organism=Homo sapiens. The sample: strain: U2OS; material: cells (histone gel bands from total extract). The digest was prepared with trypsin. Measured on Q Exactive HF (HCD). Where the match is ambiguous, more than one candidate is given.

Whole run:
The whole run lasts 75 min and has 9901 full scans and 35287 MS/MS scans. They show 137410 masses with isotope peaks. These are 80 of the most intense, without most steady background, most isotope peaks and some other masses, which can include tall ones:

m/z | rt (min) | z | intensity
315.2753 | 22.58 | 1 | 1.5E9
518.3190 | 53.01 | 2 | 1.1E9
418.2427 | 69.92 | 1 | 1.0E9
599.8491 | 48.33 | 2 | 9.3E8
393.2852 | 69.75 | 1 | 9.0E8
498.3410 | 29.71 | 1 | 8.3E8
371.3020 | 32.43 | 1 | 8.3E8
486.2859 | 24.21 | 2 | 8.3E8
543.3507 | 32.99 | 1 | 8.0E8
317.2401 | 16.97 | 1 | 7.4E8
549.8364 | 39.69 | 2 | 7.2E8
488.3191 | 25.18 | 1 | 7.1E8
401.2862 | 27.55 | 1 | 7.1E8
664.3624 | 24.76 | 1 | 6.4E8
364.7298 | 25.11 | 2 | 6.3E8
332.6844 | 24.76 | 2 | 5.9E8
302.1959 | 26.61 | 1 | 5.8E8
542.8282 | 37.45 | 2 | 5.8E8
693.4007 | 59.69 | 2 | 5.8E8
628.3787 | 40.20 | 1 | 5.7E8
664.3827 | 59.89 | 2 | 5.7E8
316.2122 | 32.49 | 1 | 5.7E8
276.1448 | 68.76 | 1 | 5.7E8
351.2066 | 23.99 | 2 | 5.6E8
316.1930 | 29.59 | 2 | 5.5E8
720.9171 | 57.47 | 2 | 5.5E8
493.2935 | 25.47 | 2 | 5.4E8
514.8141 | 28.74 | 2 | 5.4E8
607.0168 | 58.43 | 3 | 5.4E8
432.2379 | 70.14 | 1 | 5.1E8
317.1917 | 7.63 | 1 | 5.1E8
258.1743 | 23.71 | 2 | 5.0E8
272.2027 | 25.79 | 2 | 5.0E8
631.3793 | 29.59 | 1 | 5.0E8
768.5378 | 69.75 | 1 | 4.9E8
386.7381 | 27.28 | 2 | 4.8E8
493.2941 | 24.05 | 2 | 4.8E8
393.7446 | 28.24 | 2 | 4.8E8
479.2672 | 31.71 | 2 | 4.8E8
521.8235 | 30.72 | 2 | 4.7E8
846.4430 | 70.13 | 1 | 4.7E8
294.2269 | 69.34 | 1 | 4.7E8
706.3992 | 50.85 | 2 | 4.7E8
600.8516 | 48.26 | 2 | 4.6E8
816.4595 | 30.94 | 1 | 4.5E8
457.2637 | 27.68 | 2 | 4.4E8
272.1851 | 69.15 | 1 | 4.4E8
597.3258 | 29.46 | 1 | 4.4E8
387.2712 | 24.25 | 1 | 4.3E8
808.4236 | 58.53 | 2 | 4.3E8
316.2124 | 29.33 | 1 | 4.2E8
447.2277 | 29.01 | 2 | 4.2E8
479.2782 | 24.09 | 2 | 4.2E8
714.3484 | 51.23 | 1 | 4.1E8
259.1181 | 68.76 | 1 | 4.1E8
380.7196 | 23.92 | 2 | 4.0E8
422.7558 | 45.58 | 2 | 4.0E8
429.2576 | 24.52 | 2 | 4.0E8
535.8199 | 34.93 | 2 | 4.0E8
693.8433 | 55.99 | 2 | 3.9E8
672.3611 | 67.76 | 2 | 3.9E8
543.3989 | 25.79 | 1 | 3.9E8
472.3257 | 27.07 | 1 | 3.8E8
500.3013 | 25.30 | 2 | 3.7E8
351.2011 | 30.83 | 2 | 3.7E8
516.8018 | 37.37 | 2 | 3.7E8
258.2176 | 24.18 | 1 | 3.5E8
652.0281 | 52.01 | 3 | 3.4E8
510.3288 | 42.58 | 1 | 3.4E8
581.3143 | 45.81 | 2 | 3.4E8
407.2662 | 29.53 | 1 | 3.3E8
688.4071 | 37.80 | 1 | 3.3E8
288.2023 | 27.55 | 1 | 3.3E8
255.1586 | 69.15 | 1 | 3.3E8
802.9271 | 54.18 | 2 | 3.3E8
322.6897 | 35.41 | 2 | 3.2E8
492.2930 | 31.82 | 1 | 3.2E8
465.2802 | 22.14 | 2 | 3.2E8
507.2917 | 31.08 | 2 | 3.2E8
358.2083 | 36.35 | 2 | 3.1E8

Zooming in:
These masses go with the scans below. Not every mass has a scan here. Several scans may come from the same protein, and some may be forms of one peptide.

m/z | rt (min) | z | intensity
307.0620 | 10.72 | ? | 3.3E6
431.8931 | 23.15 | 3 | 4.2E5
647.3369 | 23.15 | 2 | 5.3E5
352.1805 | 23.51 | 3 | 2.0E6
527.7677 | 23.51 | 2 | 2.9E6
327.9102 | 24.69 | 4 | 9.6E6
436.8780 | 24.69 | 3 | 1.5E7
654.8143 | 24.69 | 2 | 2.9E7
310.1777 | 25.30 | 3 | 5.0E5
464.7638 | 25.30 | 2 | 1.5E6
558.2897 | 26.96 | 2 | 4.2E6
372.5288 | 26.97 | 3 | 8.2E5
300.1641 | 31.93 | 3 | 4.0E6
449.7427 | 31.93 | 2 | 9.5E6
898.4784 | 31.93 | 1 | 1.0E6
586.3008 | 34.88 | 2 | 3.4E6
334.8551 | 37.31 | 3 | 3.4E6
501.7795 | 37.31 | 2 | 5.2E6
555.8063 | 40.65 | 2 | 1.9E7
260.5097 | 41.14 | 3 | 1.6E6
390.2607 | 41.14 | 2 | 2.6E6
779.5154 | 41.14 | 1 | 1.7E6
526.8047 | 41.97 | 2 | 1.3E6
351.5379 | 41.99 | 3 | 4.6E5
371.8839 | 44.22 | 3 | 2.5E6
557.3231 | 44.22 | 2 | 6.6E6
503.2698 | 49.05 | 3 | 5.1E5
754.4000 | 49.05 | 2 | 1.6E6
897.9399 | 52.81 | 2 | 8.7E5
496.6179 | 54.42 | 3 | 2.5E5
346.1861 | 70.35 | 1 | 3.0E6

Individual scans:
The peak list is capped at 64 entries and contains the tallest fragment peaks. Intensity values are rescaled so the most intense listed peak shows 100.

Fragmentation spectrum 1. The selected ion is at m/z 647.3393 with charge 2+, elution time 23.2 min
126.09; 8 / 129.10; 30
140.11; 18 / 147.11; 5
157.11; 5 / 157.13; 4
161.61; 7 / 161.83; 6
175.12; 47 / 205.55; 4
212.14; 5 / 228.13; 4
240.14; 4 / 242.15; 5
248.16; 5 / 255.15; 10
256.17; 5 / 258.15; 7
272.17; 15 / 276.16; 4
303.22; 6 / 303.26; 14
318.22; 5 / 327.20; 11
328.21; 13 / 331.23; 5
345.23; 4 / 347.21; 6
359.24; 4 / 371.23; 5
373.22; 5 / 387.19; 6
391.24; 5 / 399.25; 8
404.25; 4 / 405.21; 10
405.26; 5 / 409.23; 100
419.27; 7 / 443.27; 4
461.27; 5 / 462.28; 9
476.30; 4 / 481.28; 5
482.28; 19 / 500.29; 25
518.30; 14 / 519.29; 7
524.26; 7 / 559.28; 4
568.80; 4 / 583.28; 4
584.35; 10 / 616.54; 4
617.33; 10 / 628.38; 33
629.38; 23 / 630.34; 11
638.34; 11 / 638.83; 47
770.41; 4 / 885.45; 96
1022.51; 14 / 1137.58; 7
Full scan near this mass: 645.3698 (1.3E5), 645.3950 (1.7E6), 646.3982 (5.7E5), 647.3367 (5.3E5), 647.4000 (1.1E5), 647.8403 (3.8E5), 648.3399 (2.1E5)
Rank 1: VKQEREDHPR
Estimated confidence: 95%
Also possible: -
From: Smad nuclear-interacting protein 1 (SNIP1, Q8TAD8)
Fragment ions: 157.11 -> y1-H2O, 175.12 -> y1, 255.15 -> y2-NH3, 272.17 -> y2, 405.21 -> y6^2, 409.23 -> y3, 524.26 -> y4, 638.83 -> precursor-NH3^2, 770.41 -> b6, 885.45 -> b7, 1022.51 -> b8

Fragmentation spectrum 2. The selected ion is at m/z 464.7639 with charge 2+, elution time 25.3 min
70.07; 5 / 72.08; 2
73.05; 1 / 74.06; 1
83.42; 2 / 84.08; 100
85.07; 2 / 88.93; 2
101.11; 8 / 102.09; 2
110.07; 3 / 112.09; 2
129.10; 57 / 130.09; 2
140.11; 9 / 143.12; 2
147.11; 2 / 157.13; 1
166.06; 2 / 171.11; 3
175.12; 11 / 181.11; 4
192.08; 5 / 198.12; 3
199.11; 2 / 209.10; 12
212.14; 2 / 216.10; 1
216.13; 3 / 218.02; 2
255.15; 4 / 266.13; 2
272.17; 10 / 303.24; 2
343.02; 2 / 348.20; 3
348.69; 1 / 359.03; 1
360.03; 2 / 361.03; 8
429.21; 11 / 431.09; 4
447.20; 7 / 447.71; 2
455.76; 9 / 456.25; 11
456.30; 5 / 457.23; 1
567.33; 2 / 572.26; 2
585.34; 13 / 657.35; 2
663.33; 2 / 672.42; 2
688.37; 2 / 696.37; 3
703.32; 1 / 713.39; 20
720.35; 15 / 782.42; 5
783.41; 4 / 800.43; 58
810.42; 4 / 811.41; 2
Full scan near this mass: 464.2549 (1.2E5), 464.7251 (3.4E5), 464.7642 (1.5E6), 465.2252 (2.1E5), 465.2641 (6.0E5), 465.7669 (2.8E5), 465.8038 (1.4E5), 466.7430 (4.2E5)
Rank 1: KSQEK[Propionyl]PR
Estimated confidence: 90%
Also possible: -
From: Aspartate--tRNA ligase, cytoplasmic (DARS1, P14868)
Fragment ions: 70.07 -> imm. P, 84.08 -> imm. K-NH3, 101.11 -> a1, 112.09 -> imm. R-NH3, 175.12 -> y1, 198.12 -> b2-H2O, 199.11 -> b2-NH3, 216.13 -> b2, 255.15 -> y2-NH3, 272.17 -> y2, 348.20 -> y5-H2O^2, 455.76 -> precursor-H2O^2, 456.25 -> precursor-NH3^2, 567.33 -> y4-H2O, 585.34 -> y4, 696.37 -> y5-NH3, 713.39 -> y5, 782.42 -> y6-H2O, 800.43 -> y6

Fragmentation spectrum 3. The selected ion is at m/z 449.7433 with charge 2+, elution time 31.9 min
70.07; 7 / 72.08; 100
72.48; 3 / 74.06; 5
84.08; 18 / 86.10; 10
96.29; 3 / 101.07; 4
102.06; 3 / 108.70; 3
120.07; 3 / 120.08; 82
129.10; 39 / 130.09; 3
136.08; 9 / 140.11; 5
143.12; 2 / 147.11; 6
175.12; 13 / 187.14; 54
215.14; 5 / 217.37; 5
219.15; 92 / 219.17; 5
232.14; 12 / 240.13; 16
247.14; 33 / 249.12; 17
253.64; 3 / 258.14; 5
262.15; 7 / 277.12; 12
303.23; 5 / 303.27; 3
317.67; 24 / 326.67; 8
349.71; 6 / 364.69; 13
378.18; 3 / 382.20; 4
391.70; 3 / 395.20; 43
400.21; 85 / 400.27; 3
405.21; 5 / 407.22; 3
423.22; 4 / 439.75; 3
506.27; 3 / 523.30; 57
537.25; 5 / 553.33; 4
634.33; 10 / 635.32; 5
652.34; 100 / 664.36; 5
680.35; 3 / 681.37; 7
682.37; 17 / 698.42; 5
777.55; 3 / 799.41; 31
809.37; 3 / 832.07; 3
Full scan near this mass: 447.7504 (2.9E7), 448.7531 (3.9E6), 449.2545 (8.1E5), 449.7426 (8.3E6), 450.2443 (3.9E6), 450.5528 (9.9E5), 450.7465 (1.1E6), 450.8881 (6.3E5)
Rank 1: VFEKYGR
Estimated confidence: 99%
Also possible: -
From: Serine/arginine-rich splicing factor 2 (SRSF2, Q01130) (or a close relative)
Fragment ions: 72.08 -> imm. V, 84.08 -> imm. K-NH3, 102.06 -> imm. E, 120.08 -> imm. F, 136.08 -> imm. Y, 175.12 -> y1, 219.15 -> a2, 232.14 -> y2, 240.13 -> int(EK-H2O), 247.14 -> b2, 249.12 -> int(FE-CO), 253.64 -> y4-NH3^2, 258.14 -> int(EK), 262.15 -> y4^2, 277.12 -> int(FE), 317.67 -> y5-H2O^2, 326.67 -> y5^2, 378.18 -> y3-NH3, 395.20 -> y3, 400.21 -> y6^2, 405.21 -> int(FEK), 506.27 -> y4-NH3, 523.30 -> y4, 634.33 -> y5-H2O, 652.34 -> y5, 799.41 -> y6

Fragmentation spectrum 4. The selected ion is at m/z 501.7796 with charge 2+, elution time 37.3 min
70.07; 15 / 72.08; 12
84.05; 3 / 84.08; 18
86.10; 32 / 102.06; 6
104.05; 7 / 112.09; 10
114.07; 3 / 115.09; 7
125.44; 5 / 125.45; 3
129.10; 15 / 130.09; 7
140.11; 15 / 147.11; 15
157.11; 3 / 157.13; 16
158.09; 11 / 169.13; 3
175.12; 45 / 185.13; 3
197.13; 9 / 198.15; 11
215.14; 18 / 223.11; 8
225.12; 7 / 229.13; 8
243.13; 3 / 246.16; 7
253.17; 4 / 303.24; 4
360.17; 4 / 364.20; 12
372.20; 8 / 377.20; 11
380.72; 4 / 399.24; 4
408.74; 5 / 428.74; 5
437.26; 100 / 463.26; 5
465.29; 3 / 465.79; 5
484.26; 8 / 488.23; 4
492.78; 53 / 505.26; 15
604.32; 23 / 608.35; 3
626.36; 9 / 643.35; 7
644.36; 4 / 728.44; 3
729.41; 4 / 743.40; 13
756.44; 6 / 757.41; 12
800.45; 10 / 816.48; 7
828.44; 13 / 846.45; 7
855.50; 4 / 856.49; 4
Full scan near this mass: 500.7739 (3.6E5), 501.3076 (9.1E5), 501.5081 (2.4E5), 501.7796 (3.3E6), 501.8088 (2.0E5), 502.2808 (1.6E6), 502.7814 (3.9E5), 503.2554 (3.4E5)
Rank 1: ELRVQMAR
Estimated confidence: 99%
Also possible: -
From: Serine/arginine-rich splicing factor 2 (SRSF2, Q01130)
Fragment ions: 72.08 -> imm. V, 84.05 -> imm. E-H2O, 86.10 -> imm. L/I, 102.06 -> a1, 104.05 -> imm. M, 112.09 -> imm. R-NH3, 157.11 -> y1-H2O, 158.09 -> y1-NH3, 175.12 -> y1, 215.14 -> a2, 225.12 -> b2-H2O, 229.13 -> y2-NH3, 243.13 -> b2, 246.16 -> y2, 360.17 -> y3-NH3, 372.20 -> y6-NH3^2, 377.20 -> y3, 380.72 -> y6^2, 399.24 -> b3, 428.74 -> y7-NH3^2, 437.26 -> y7^2, 488.23 -> y4-NH3, 492.78 -> precursor-H2O^2, 505.26 -> y4, 604.32 -> y5, 608.35 -> b5-H2O, 626.36 -> b5, 729.41 -> a6, 743.40 -> y6-NH3, 757.41 -> b6, 800.45 -> a7, 828.44 -> b7, 856.49 -> y7-NH3

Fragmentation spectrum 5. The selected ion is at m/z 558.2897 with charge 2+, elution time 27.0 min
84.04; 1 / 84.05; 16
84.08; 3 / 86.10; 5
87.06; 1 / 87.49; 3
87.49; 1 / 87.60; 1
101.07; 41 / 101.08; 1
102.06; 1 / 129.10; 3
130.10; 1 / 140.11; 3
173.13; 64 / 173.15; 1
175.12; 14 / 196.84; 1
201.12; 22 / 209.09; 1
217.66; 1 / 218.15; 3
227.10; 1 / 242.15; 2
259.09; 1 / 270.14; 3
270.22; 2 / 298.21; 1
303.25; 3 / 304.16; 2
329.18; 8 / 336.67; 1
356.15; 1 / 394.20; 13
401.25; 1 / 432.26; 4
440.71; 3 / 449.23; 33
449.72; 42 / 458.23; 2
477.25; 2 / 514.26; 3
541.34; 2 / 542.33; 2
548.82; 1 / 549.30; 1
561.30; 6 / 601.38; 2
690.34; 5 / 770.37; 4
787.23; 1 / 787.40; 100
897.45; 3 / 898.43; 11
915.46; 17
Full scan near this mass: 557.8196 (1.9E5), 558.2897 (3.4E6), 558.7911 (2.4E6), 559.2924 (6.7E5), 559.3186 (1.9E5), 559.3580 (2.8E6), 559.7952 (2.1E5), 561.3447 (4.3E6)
Rank 1: SIQPEEKER
Estimated confidence: 99%
Also possible: -
From: L-aminoadipate-semialdehyde dehydrogenase-phosphopantetheinyl transferase (AASDHPPT, Q9NRN7)
Fragment ions: 84.05 -> imm. E-H2O, 84.08 -> imm. K-NH3, 86.10 -> imm. L/I, 101.07 -> imm. Q, 102.06 -> imm. E, 173.13 -> a2, 175.12 -> y1, 201.12 -> b2, 209.09 -> int(PE-H2O), 227.10 -> int(PE), 242.15 -> int(IQ), 259.09 -> int(EE), 304.16 -> y2, 329.18 -> b3, 336.67 -> y5-H2O^2, 356.15 -> int(PEE), 394.20 -> y6^2, 432.26 -> y3, 449.23 -> y7-H2O^2, 449.72 -> y7-NH3^2, 458.23 -> y7^2, 561.30 -> y4, 690.34 -> y5, 770.37 -> y6-NH3, 787.40 -> y6, 897.45 -> y7-H2O, 898.43 -> y7-NH3, 915.46 -> y7

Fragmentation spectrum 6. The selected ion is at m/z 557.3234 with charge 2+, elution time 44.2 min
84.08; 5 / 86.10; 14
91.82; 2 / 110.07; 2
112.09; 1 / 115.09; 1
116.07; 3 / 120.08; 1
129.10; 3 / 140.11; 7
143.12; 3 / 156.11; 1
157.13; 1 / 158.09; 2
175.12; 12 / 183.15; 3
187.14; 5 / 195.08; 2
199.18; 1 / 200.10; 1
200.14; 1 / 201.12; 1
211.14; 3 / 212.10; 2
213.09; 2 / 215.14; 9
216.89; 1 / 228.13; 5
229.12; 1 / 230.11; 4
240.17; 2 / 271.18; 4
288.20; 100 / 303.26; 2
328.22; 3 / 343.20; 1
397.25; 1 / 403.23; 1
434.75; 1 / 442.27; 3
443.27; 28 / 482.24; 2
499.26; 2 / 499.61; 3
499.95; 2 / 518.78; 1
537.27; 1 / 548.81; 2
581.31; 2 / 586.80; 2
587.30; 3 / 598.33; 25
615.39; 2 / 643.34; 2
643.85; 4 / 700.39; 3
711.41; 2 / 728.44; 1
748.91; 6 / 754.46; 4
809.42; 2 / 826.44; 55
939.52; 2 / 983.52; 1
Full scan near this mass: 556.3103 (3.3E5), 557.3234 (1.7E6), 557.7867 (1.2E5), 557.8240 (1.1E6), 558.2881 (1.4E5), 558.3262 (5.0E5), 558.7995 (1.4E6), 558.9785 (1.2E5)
Rank 1: LDNRVIDLR
Estimated confidence: 99%
Also possible: -
From: Aspartate--tRNA ligase, cytoplasmic (DARS1, P14868)
Fragment ions: 86.10 -> imm. L/I, 112.09 -> imm. R-NH3, 158.09 -> y1-NH3, 175.12 -> y1, 201.12 -> a2, 229.12 -> b2, 271.18 -> y2-NH3, 288.20 -> y2, 403.23 -> y3, 434.75 -> y7-NH3^2, 443.27 -> y7^2, 482.24 -> b4-NH3, 499.26 -> b4, 548.81 -> precursor-NH3^2, 581.31 -> b5-NH3, 598.33 -> b5, 615.39 -> y5, 711.41 -> b6, 754.46 -> y6-NH3, 809.42 -> b7-NH3, 826.44 -> b7, 939.52 -> b8, 983.52 -> y8-NH3

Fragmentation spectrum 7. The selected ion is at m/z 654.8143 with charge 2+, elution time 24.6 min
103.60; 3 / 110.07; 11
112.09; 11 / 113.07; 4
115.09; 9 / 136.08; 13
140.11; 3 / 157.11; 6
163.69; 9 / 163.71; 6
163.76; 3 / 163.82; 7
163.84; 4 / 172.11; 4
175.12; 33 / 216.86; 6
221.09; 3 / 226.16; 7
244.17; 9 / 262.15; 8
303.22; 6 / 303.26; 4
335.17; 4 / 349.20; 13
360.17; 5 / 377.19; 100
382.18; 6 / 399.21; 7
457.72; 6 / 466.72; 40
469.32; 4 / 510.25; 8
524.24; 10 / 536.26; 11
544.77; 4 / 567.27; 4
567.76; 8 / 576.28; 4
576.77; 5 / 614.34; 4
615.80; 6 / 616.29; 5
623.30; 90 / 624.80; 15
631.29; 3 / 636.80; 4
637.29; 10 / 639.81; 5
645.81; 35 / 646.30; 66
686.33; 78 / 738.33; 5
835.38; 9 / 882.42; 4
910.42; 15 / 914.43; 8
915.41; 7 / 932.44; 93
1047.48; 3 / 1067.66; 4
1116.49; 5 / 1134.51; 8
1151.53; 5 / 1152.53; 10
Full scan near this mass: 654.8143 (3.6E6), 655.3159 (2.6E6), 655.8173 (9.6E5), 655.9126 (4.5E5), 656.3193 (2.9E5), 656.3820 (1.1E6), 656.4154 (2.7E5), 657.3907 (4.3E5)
Rank 1: YGRPPDSHHSR
Estimated confidence: 99%
Also possible: -
From: Serine/arginine-rich splicing factor 2 (SRSF2, Q01130)
Fragment ions: 110.07 -> imm. H, 112.09 -> imm. R-NH3, 136.08 -> imm. Y, 157.11 -> y1-H2O, 175.12 -> y1, 221.09 -> b2, 262.15 -> y2, 349.20 -> a3, 360.17 -> b3-NH3, 377.19 -> b3, 382.18 -> y3-NH3, 399.21 -> y3, 457.72 -> y8-H2O^2, 466.72 -> y8^2, 524.24 -> b9^2, 544.77 -> y9^2, 567.76 -> b10^2, 623.30 -> y5, 645.81 -> precursor-H2O^2, 646.30 -> precursor-NH3^2, 686.33 -> b6, 738.33 -> y6, 835.38 -> y7, 882.42 -> a8, 910.42 -> b8, 914.43 -> y8-H2O, 915.41 -> y8-NH3, 932.44 -> y8, 1047.48 -> b9, 1116.49 -> b10-H2O, 1134.51 -> b10

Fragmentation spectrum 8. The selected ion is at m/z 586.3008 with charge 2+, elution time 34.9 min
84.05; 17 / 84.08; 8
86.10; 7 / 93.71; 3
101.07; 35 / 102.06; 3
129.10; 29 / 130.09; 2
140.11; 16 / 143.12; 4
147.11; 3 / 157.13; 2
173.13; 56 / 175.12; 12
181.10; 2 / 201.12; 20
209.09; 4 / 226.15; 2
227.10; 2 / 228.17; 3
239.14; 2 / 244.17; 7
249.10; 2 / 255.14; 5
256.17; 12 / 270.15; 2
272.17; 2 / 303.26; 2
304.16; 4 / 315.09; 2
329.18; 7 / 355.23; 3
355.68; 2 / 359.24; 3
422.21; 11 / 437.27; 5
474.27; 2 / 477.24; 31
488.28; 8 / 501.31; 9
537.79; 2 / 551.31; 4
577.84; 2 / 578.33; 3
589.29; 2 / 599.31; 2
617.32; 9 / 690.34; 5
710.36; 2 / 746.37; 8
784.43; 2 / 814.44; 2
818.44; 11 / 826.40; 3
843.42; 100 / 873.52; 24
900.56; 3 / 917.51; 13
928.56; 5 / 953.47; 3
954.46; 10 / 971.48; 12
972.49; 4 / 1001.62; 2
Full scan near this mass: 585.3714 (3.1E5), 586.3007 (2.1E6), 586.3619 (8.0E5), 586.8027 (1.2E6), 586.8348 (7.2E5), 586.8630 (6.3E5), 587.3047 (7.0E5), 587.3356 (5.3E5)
Against scan 5, the neutral mass is about 56.02 Da heavier. Shared peaks include that scan's b2, b3, y1 and y2. Moved by the same mass, divided by the ion's charge: that scan's y3 to 488.28, y4 to 617.32, y5 to 746.37, y6 to 843.42, y6^2 to 422.21.
Rank 1: SIQPEEK[Propionyl]ER
Estimated confidence: 90%
Also possible: -
From: L-aminoadipate-semialdehyde dehydrogenase-phosphopantetheinyl transferase (AASDHPPT, Q9NRN7)
Fragment ions: 84.05 -> imm. E-H2O, 86.10 -> imm. L/I, 101.07 -> imm. Q, 102.06 -> imm. E, 173.13 -> a2, 175.12 -> y1, 201.12 -> b2, 209.09 -> int(PE-H2O), 227.10 -> int(PE), 304.16 -> y2, 329.18 -> b3, 422.21 -> y6^2, 477.24 -> y7-H2O^2, 488.28 -> y3, 599.31 -> y4-H2O, 617.32 -> y4, 746.37 -> y5, 826.40 -> y6-NH3, 843.42 -> y6, 953.47 -> y7-H2O, 954.46 -> y7-NH3, 971.48 -> y7

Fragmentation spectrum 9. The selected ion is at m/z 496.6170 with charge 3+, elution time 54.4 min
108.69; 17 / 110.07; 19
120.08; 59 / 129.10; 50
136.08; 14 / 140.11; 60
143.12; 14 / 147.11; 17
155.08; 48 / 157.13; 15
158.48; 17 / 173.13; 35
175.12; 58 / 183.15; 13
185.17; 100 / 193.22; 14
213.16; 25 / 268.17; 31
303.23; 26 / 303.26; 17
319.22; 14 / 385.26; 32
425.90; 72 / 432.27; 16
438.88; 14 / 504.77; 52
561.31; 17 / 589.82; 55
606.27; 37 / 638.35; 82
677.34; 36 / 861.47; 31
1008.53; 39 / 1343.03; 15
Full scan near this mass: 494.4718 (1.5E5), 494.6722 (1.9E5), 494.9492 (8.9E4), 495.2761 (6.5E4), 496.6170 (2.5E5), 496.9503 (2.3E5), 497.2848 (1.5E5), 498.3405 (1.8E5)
Rank 1: LVPGLFK[Propionyl]NEMKR
Estimated confidence: 90%
Also possible: -
From: Polycomb complex protein BMI-1 (BMI1, P35226)
Fragment ions: 120.08 -> imm. F, 155.08 -> int(PG), 175.12 -> y1, 185.17 -> a2, 213.16 -> b2, 268.17 -> int(PGL), 425.90 -> y10^3, 504.77 -> y7^2, 561.31 -> y8^2, 589.82 -> y9^2, 638.35 -> y10^2, 677.34 -> y5, 861.47 -> y6, 1008.53 -> y7

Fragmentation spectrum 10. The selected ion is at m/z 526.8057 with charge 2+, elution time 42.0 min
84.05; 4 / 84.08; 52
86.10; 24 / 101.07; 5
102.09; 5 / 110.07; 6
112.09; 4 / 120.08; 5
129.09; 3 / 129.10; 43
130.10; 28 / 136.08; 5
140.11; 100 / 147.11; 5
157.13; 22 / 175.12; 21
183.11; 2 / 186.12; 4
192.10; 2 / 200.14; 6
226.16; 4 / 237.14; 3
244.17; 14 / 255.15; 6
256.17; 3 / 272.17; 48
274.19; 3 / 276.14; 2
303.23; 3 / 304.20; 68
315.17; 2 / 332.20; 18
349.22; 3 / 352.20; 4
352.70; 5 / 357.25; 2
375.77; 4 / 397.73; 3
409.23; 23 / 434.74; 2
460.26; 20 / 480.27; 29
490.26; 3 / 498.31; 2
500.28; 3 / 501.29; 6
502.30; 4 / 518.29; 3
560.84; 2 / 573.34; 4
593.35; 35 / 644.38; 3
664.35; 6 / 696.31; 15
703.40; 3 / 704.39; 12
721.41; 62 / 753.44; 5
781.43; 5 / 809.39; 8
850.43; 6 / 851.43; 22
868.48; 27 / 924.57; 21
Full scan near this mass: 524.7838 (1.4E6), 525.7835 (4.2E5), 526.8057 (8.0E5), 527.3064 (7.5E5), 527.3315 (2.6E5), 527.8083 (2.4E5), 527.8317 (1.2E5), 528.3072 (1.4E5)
Rank 1: K[Propionyl]FQLAHPR
Estimated confidence: 90%
Also possible: -
From: Proline-rich protein 11 (PRR11, Q96HE9)
Fragment ions: 84.05 -> imm. Q-NH3, 86.10 -> imm. L/I, 101.07 -> imm. Q, 110.07 -> imm. H, 112.09 -> imm. R-NH3, 120.08 -> imm. F, 157.13 -> a1, 175.12 -> y1, 255.15 -> y2-NH3, 272.17 -> y2, 276.14 -> int(FQ), 304.20 -> a2, 315.17 -> b2-NH3, 332.20 -> b2, 352.70 -> y6-NH3^2, 409.23 -> y3, 434.74 -> y7^2, 460.26 -> b3, 480.27 -> y4, 518.29 -> precursor-NH3^2, 573.34 -> b4, 593.35 -> y5, 644.38 -> b5, 704.39 -> y6-NH3, 721.41 -> y6, 753.44 -> a6, 781.43 -> b6, 868.48 -> y7

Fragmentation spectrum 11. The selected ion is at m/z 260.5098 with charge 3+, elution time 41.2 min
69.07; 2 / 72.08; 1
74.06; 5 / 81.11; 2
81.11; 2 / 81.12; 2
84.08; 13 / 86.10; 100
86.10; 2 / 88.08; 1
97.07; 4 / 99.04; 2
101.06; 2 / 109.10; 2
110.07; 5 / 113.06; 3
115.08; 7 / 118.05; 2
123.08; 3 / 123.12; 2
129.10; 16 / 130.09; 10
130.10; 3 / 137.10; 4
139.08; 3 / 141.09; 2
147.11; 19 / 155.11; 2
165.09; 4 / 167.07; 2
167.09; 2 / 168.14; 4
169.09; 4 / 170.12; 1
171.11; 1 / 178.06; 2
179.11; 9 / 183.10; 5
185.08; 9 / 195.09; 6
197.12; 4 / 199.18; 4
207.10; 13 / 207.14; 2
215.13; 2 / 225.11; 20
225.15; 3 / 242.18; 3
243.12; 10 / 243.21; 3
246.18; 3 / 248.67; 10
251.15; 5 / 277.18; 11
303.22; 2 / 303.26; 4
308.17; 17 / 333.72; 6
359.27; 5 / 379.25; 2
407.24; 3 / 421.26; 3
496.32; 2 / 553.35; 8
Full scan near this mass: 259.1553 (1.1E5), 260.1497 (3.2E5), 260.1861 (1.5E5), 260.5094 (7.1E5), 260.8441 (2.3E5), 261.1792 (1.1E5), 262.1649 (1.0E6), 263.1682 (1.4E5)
Rank 1: LLGHLVK
Estimated confidence: 99%
Also possible: -
From: Aspartate--tRNA ligase, cytoplasmic (DARS1, P14868)
Fragment ions: 72.08 -> imm. V, 74.06 -> y1^2, 84.08 -> imm. K-NH3, 86.10 -> imm. L/I, 110.07 -> imm. H, 129.10 -> y1-H2O, 130.09 -> y1-NH3, 147.11 -> y1, 167.09 -> int(GH-CO), 171.11 -> int(LG), 195.09 -> int(GH), 199.18 -> a2, 246.18 -> y2, 248.67 -> y4^2, 251.15 -> int(HL), 277.18 -> y5^2, 308.17 -> int(LGH), 333.72 -> y6^2, 359.27 -> y3, 407.24 -> int(GHLV), 421.26 -> b4, 496.32 -> y4, 553.35 -> y5

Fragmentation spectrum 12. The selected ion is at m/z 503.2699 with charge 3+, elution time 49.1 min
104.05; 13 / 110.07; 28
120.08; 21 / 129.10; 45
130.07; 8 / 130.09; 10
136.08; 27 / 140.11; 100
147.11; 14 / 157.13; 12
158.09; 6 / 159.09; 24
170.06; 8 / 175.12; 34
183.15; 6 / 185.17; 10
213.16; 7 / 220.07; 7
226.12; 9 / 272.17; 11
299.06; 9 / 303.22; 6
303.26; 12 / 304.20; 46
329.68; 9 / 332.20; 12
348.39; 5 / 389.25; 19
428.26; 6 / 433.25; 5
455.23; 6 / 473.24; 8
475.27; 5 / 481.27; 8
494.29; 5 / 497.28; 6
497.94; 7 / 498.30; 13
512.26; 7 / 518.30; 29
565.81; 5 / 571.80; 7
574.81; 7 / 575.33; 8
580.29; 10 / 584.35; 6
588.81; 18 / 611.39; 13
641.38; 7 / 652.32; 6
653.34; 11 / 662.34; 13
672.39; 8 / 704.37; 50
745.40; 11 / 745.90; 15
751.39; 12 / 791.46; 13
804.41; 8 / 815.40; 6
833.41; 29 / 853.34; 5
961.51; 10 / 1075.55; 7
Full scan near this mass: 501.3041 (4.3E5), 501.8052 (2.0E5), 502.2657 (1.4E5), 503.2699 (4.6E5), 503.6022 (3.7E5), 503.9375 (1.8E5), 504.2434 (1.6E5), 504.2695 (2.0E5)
Rank 1: K[Propionyl]FTNKEWETIR
Estimated confidence: 85%
Also possible: -
From: L-aminoadipate-semialdehyde dehydrogenase-phosphopantetheinyl transferase (AASDHPPT, Q9NRN7)
Fragment ions: 120.08 -> imm. F, 157.13 -> a1, 158.09 -> y1-NH3, 159.09 -> imm. W, 175.12 -> y1, 304.20 -> a2, 329.68 -> b5-NH3^2, 332.20 -> b2, 389.25 -> y3, 433.25 -> b3, 481.27 -> y7^2, 518.30 -> y4, 580.29 -> y9-NH3^2, 588.81 -> y9^2, 653.34 -> y10-H2O^2, 662.34 -> y10^2, 704.37 -> y5, 804.41 -> b6, 815.40 -> y6-H2O, 833.41 -> y6, 961.51 -> y7, 1075.55 -> y8

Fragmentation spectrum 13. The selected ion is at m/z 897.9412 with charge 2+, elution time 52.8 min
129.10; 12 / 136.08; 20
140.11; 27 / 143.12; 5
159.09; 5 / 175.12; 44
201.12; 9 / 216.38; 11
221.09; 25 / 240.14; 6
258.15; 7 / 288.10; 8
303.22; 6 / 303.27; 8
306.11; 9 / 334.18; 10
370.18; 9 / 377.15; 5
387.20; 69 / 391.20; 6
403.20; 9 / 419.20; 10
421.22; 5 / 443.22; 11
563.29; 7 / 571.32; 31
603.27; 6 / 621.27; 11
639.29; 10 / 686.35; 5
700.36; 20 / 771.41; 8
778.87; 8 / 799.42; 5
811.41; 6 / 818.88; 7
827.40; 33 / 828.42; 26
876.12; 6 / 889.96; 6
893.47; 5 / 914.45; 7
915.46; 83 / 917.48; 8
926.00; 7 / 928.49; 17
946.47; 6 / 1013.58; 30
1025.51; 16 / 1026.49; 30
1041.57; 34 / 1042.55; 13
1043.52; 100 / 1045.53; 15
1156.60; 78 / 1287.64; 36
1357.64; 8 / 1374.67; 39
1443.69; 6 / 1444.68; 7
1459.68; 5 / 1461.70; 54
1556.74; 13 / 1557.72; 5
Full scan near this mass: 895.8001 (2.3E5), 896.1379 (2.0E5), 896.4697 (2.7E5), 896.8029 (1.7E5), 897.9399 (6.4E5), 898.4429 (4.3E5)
Rank 1: YGISSMIQSQEK[Propionyl]PDR
Estimated confidence: 90%
Also possible: -
From: Aspartate--tRNA ligase, cytoplasmic (DARS1, P14868)
Fragment ions: 136.08 -> imm. Y, 175.12 -> y1, 201.12 -> int(IS), 221.09 -> b2, 240.14 -> int(GIS-H2O), 258.15 -> int(GIS), 288.10 -> int(SSM-H2O), 306.11 -> int(SSM), 334.18 -> b3, 370.18 -> y3-NH3, 387.20 -> y3, 403.20 -> b4-H2O, 419.20 -> int(ISSM), 571.32 -> y4, 621.27 -> b6-H2O, 639.29 -> b6, 700.36 -> y5, 828.42 -> y6, 915.46 -> y7, 1025.51 -> y8-H2O, 1026.49 -> y8-NH3, 1043.52 -> y8, 1156.60 -> y9, 1287.64 -> y10, 1357.64 -> y11-NH3, 1374.67 -> y11, 1443.69 -> y12-H2O, 1444.68 -> y12-NH3, 1461.70 -> y12

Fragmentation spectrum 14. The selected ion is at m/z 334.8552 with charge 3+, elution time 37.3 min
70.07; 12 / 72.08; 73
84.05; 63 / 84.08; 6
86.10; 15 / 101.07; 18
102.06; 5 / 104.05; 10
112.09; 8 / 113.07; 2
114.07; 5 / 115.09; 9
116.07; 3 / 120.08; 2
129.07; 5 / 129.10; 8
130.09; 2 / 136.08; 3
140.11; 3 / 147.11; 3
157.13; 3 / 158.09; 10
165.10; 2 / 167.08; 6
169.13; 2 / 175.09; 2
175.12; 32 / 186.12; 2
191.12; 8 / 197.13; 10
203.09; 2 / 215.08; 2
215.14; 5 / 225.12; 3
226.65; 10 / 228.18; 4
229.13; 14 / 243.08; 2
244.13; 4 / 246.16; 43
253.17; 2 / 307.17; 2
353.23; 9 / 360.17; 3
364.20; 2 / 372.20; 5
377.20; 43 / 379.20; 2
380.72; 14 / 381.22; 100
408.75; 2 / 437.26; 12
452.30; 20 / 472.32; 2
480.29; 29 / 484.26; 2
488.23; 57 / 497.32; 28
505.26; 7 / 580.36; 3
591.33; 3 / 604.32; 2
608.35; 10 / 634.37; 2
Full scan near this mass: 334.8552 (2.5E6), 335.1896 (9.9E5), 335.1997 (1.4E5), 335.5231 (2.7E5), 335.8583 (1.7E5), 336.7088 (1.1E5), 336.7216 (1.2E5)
Same neutral mass as scan 4, in a different charge state and at about the same time. Shared peaks include scan 4's y1, y2, y3, y4, y5, y6^2 and y7^2.
Rank 1: ELRVQMAR
Estimated confidence: 99%
Also possible: -
From: Serine/arginine-rich splicing factor 2 (SRSF2, Q01130)
Fragment ions: 72.08 -> imm. V, 84.05 -> imm. E-H2O, 86.10 -> imm. L/I, 101.07 -> imm. Q, 102.06 -> a1, 104.05 -> imm. M, 112.09 -> imm. R-NH3, 158.09 -> y1-NH3, 175.09 -> int(MA-CO), 175.12 -> y1, 191.12 -> b3-H2O^2, 203.09 -> int(MA), 215.14 -> a2, 225.12 -> b2-H2O, 229.13 -> y2-NH3, 246.16 -> y2, 360.17 -> y3-NH3, 372.20 -> y6-NH3^2, 377.20 -> y3, 380.72 -> y6^2, 381.22 -> b3-H2O, 437.26 -> y7^2, 480.29 -> b4-H2O, 488.23 -> y4-NH3, 497.32 -> int(LRVQ), 505.26 -> y4, 604.32 -> y5, 608.35 -> b5-H2O

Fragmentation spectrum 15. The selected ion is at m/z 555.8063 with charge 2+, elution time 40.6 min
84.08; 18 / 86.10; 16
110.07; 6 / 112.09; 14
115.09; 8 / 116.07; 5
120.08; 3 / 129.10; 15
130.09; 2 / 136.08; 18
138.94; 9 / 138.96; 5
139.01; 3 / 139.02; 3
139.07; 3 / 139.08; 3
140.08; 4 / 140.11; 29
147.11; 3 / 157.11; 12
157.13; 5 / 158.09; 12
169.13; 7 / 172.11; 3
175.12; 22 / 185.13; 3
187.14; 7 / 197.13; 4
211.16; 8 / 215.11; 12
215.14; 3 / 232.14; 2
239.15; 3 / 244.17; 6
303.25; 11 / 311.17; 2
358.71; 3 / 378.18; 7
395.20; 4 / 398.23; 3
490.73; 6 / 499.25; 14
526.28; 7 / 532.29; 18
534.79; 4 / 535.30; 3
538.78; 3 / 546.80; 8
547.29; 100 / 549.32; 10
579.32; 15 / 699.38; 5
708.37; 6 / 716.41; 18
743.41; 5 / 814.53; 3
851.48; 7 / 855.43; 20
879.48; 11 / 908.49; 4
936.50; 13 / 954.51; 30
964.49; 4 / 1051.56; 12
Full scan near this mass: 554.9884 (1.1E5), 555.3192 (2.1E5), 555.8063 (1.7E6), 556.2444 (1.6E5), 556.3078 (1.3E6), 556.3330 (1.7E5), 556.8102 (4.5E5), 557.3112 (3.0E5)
Relative to scan 3, this peptide measures about 212.13 Da heavier. The peaks in common include scan 3's y1, y2 and y3.
Rank 1: RVFEK[Propionyl]YGR
Estimated confidence: 90%
Also possible: -
From: Serine/arginine-rich splicing factor 2 (SRSF2, Q01130) (or a close relative)
Fragment ions: 112.09 -> imm. R-NH3, 120.08 -> imm. F, 136.08 -> imm. Y, 157.11 -> y1-H2O, 158.09 -> y1-NH3, 175.12 -> y1, 215.11 -> y2-NH3, 232.14 -> y2, 239.15 -> b2-NH3, 358.71 -> b5^2, 378.18 -> y3-NH3, 395.20 -> y3, 532.29 -> b4, 546.80 -> precursor-H2O^2, 547.29 -> precursor-NH3^2, 579.32 -> y4, 699.38 -> b5-NH3, 708.37 -> y5, 716.41 -> b5, 851.48 -> a6, 855.43 -> y6, 879.48 -> b6, 936.50 -> b7, 954.51 -> y7

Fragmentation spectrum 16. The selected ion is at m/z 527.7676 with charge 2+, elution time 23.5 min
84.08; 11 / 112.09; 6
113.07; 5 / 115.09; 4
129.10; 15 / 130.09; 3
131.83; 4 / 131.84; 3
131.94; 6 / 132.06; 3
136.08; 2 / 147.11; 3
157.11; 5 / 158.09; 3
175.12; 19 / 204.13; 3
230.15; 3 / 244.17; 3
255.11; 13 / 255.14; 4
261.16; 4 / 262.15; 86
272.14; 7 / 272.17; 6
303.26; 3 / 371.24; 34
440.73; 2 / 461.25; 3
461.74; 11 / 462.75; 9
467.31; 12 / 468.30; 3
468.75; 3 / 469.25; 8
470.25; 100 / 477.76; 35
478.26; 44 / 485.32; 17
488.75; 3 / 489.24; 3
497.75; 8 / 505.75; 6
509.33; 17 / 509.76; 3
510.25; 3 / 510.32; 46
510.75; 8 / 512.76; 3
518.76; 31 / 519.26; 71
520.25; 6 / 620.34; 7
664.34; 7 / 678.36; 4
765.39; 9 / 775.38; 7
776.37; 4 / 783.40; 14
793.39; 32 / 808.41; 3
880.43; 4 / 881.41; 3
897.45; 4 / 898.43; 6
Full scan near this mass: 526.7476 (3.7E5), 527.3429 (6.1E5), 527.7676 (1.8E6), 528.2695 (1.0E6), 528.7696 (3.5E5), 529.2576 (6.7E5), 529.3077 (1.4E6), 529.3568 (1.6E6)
Rank 1: DRYTKESR
Estimated confidence: 99%
Also possible: -
From: Serine/arginine-rich splicing factor 2 (SRSF2, Q01130)
Fragment ions: 84.08 -> imm. K-NH3, 112.09 -> imm. R-NH3, 136.08 -> imm. Y, 157.11 -> y1-H2O, 158.09 -> y1-NH3, 175.12 -> y1, 230.15 -> int(TK), 255.11 -> b2-NH3, 262.15 -> y2, 272.14 -> b2, 461.25 -> y7-H2O^2, 461.74 -> y7-NH3^2, 470.25 -> y7^2, 518.76 -> precursor-H2O^2, 519.26 -> precursor-NH3^2, 620.34 -> y5, 664.34 -> b5, 765.39 -> y6-H2O, 775.38 -> b6-H2O, 776.37 -> b6-NH3, 783.40 -> y6, 793.39 -> b6

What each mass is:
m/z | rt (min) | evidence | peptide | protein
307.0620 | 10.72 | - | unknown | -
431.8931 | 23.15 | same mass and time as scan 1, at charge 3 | VKQEREDHPR | SNIP1
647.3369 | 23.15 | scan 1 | VKQEREDHPR | SNIP1
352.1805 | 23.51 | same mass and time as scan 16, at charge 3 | DRYTKESR | SRSF2
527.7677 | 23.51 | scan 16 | DRYTKESR | SRSF2
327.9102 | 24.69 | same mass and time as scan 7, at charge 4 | YGRPPDSHHSR | SRSF2
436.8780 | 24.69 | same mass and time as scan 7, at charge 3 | YGRPPDSHHSR | SRSF2
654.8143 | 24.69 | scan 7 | YGRPPDSHHSR | SRSF2
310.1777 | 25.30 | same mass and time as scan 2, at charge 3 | KSQEK[Propionyl]PR | DARS1
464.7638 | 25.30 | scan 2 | KSQEK[Propionyl]PR | DARS1
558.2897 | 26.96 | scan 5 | SIQPEEKER | AASDHPPT
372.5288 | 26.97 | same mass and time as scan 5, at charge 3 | SIQPEEKER | AASDHPPT
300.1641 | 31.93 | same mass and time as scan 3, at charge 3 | VFEKYGR | SRSF2 (or a close relative)
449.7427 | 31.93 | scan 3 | VFEKYGR | SRSF2 (or a close relative)
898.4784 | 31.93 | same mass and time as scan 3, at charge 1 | VFEKYGR | SRSF2 (or a close relative)
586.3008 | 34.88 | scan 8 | SIQPEEK[Propionyl]ER | AASDHPPT
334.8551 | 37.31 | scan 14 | ELRVQMAR | SRSF2
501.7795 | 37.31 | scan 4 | ELRVQMAR | SRSF2
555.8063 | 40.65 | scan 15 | RVFEK[Propionyl]YGR | SRSF2 (or a close relative)
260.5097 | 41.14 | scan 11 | LLGHLVK | DARS1
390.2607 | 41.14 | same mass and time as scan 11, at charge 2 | LLGHLVK | DARS1
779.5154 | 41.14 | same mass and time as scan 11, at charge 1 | LLGHLVK | DARS1
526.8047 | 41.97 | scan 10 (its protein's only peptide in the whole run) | K[Propionyl]FQLAHPR | PRR11 (rests on one peptide)
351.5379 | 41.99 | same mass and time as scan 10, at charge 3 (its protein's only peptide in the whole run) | K[Propionyl]FQLAHPR | PRR11 (rests on one peptide)
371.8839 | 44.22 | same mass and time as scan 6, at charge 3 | LDNRVIDLR | DARS1
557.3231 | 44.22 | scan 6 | LDNRVIDLR | DARS1
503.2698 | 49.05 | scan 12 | K[Propionyl]FTNKEWETIR | AASDHPPT
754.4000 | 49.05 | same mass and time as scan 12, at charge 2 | K[Propionyl]FTNKEWETIR | AASDHPPT
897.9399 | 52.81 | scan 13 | YGISSMIQSQEK[Propionyl]PDR | DARS1
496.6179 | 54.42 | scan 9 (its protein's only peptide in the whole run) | LVPGLFK[Propionyl]NEMKR | BMI1 (rests on one peptide)
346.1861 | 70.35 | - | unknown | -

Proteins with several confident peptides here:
- Scans 2, 6, 11 and 13: 4 peptides of Aspartate--tRNA ligase, cytoplasmic (DARS1, P14868). These scans cover residues 9-15, 29-43, 180-188 and 375-381 of its 501 residues.
- Scans 3, 4, 7, 14, 15 and 16: 5 peptides of Serine/arginine-rich splicing factor 2 (SRSF2, Q01130). These scans cover residues 32-39, 48-55 and 84-102 of its 221 residues. 2 of the peptides could also come from a close relative.
- Scans 5, 8 and 12: 2 peptides of L-aminoadipate-semialdehyde dehydrogenase-phosphopantetheinyl transferase (AASDHPPT, Q9NRN7). These scans cover residues 39-47 and 151-161 of its 309 residues.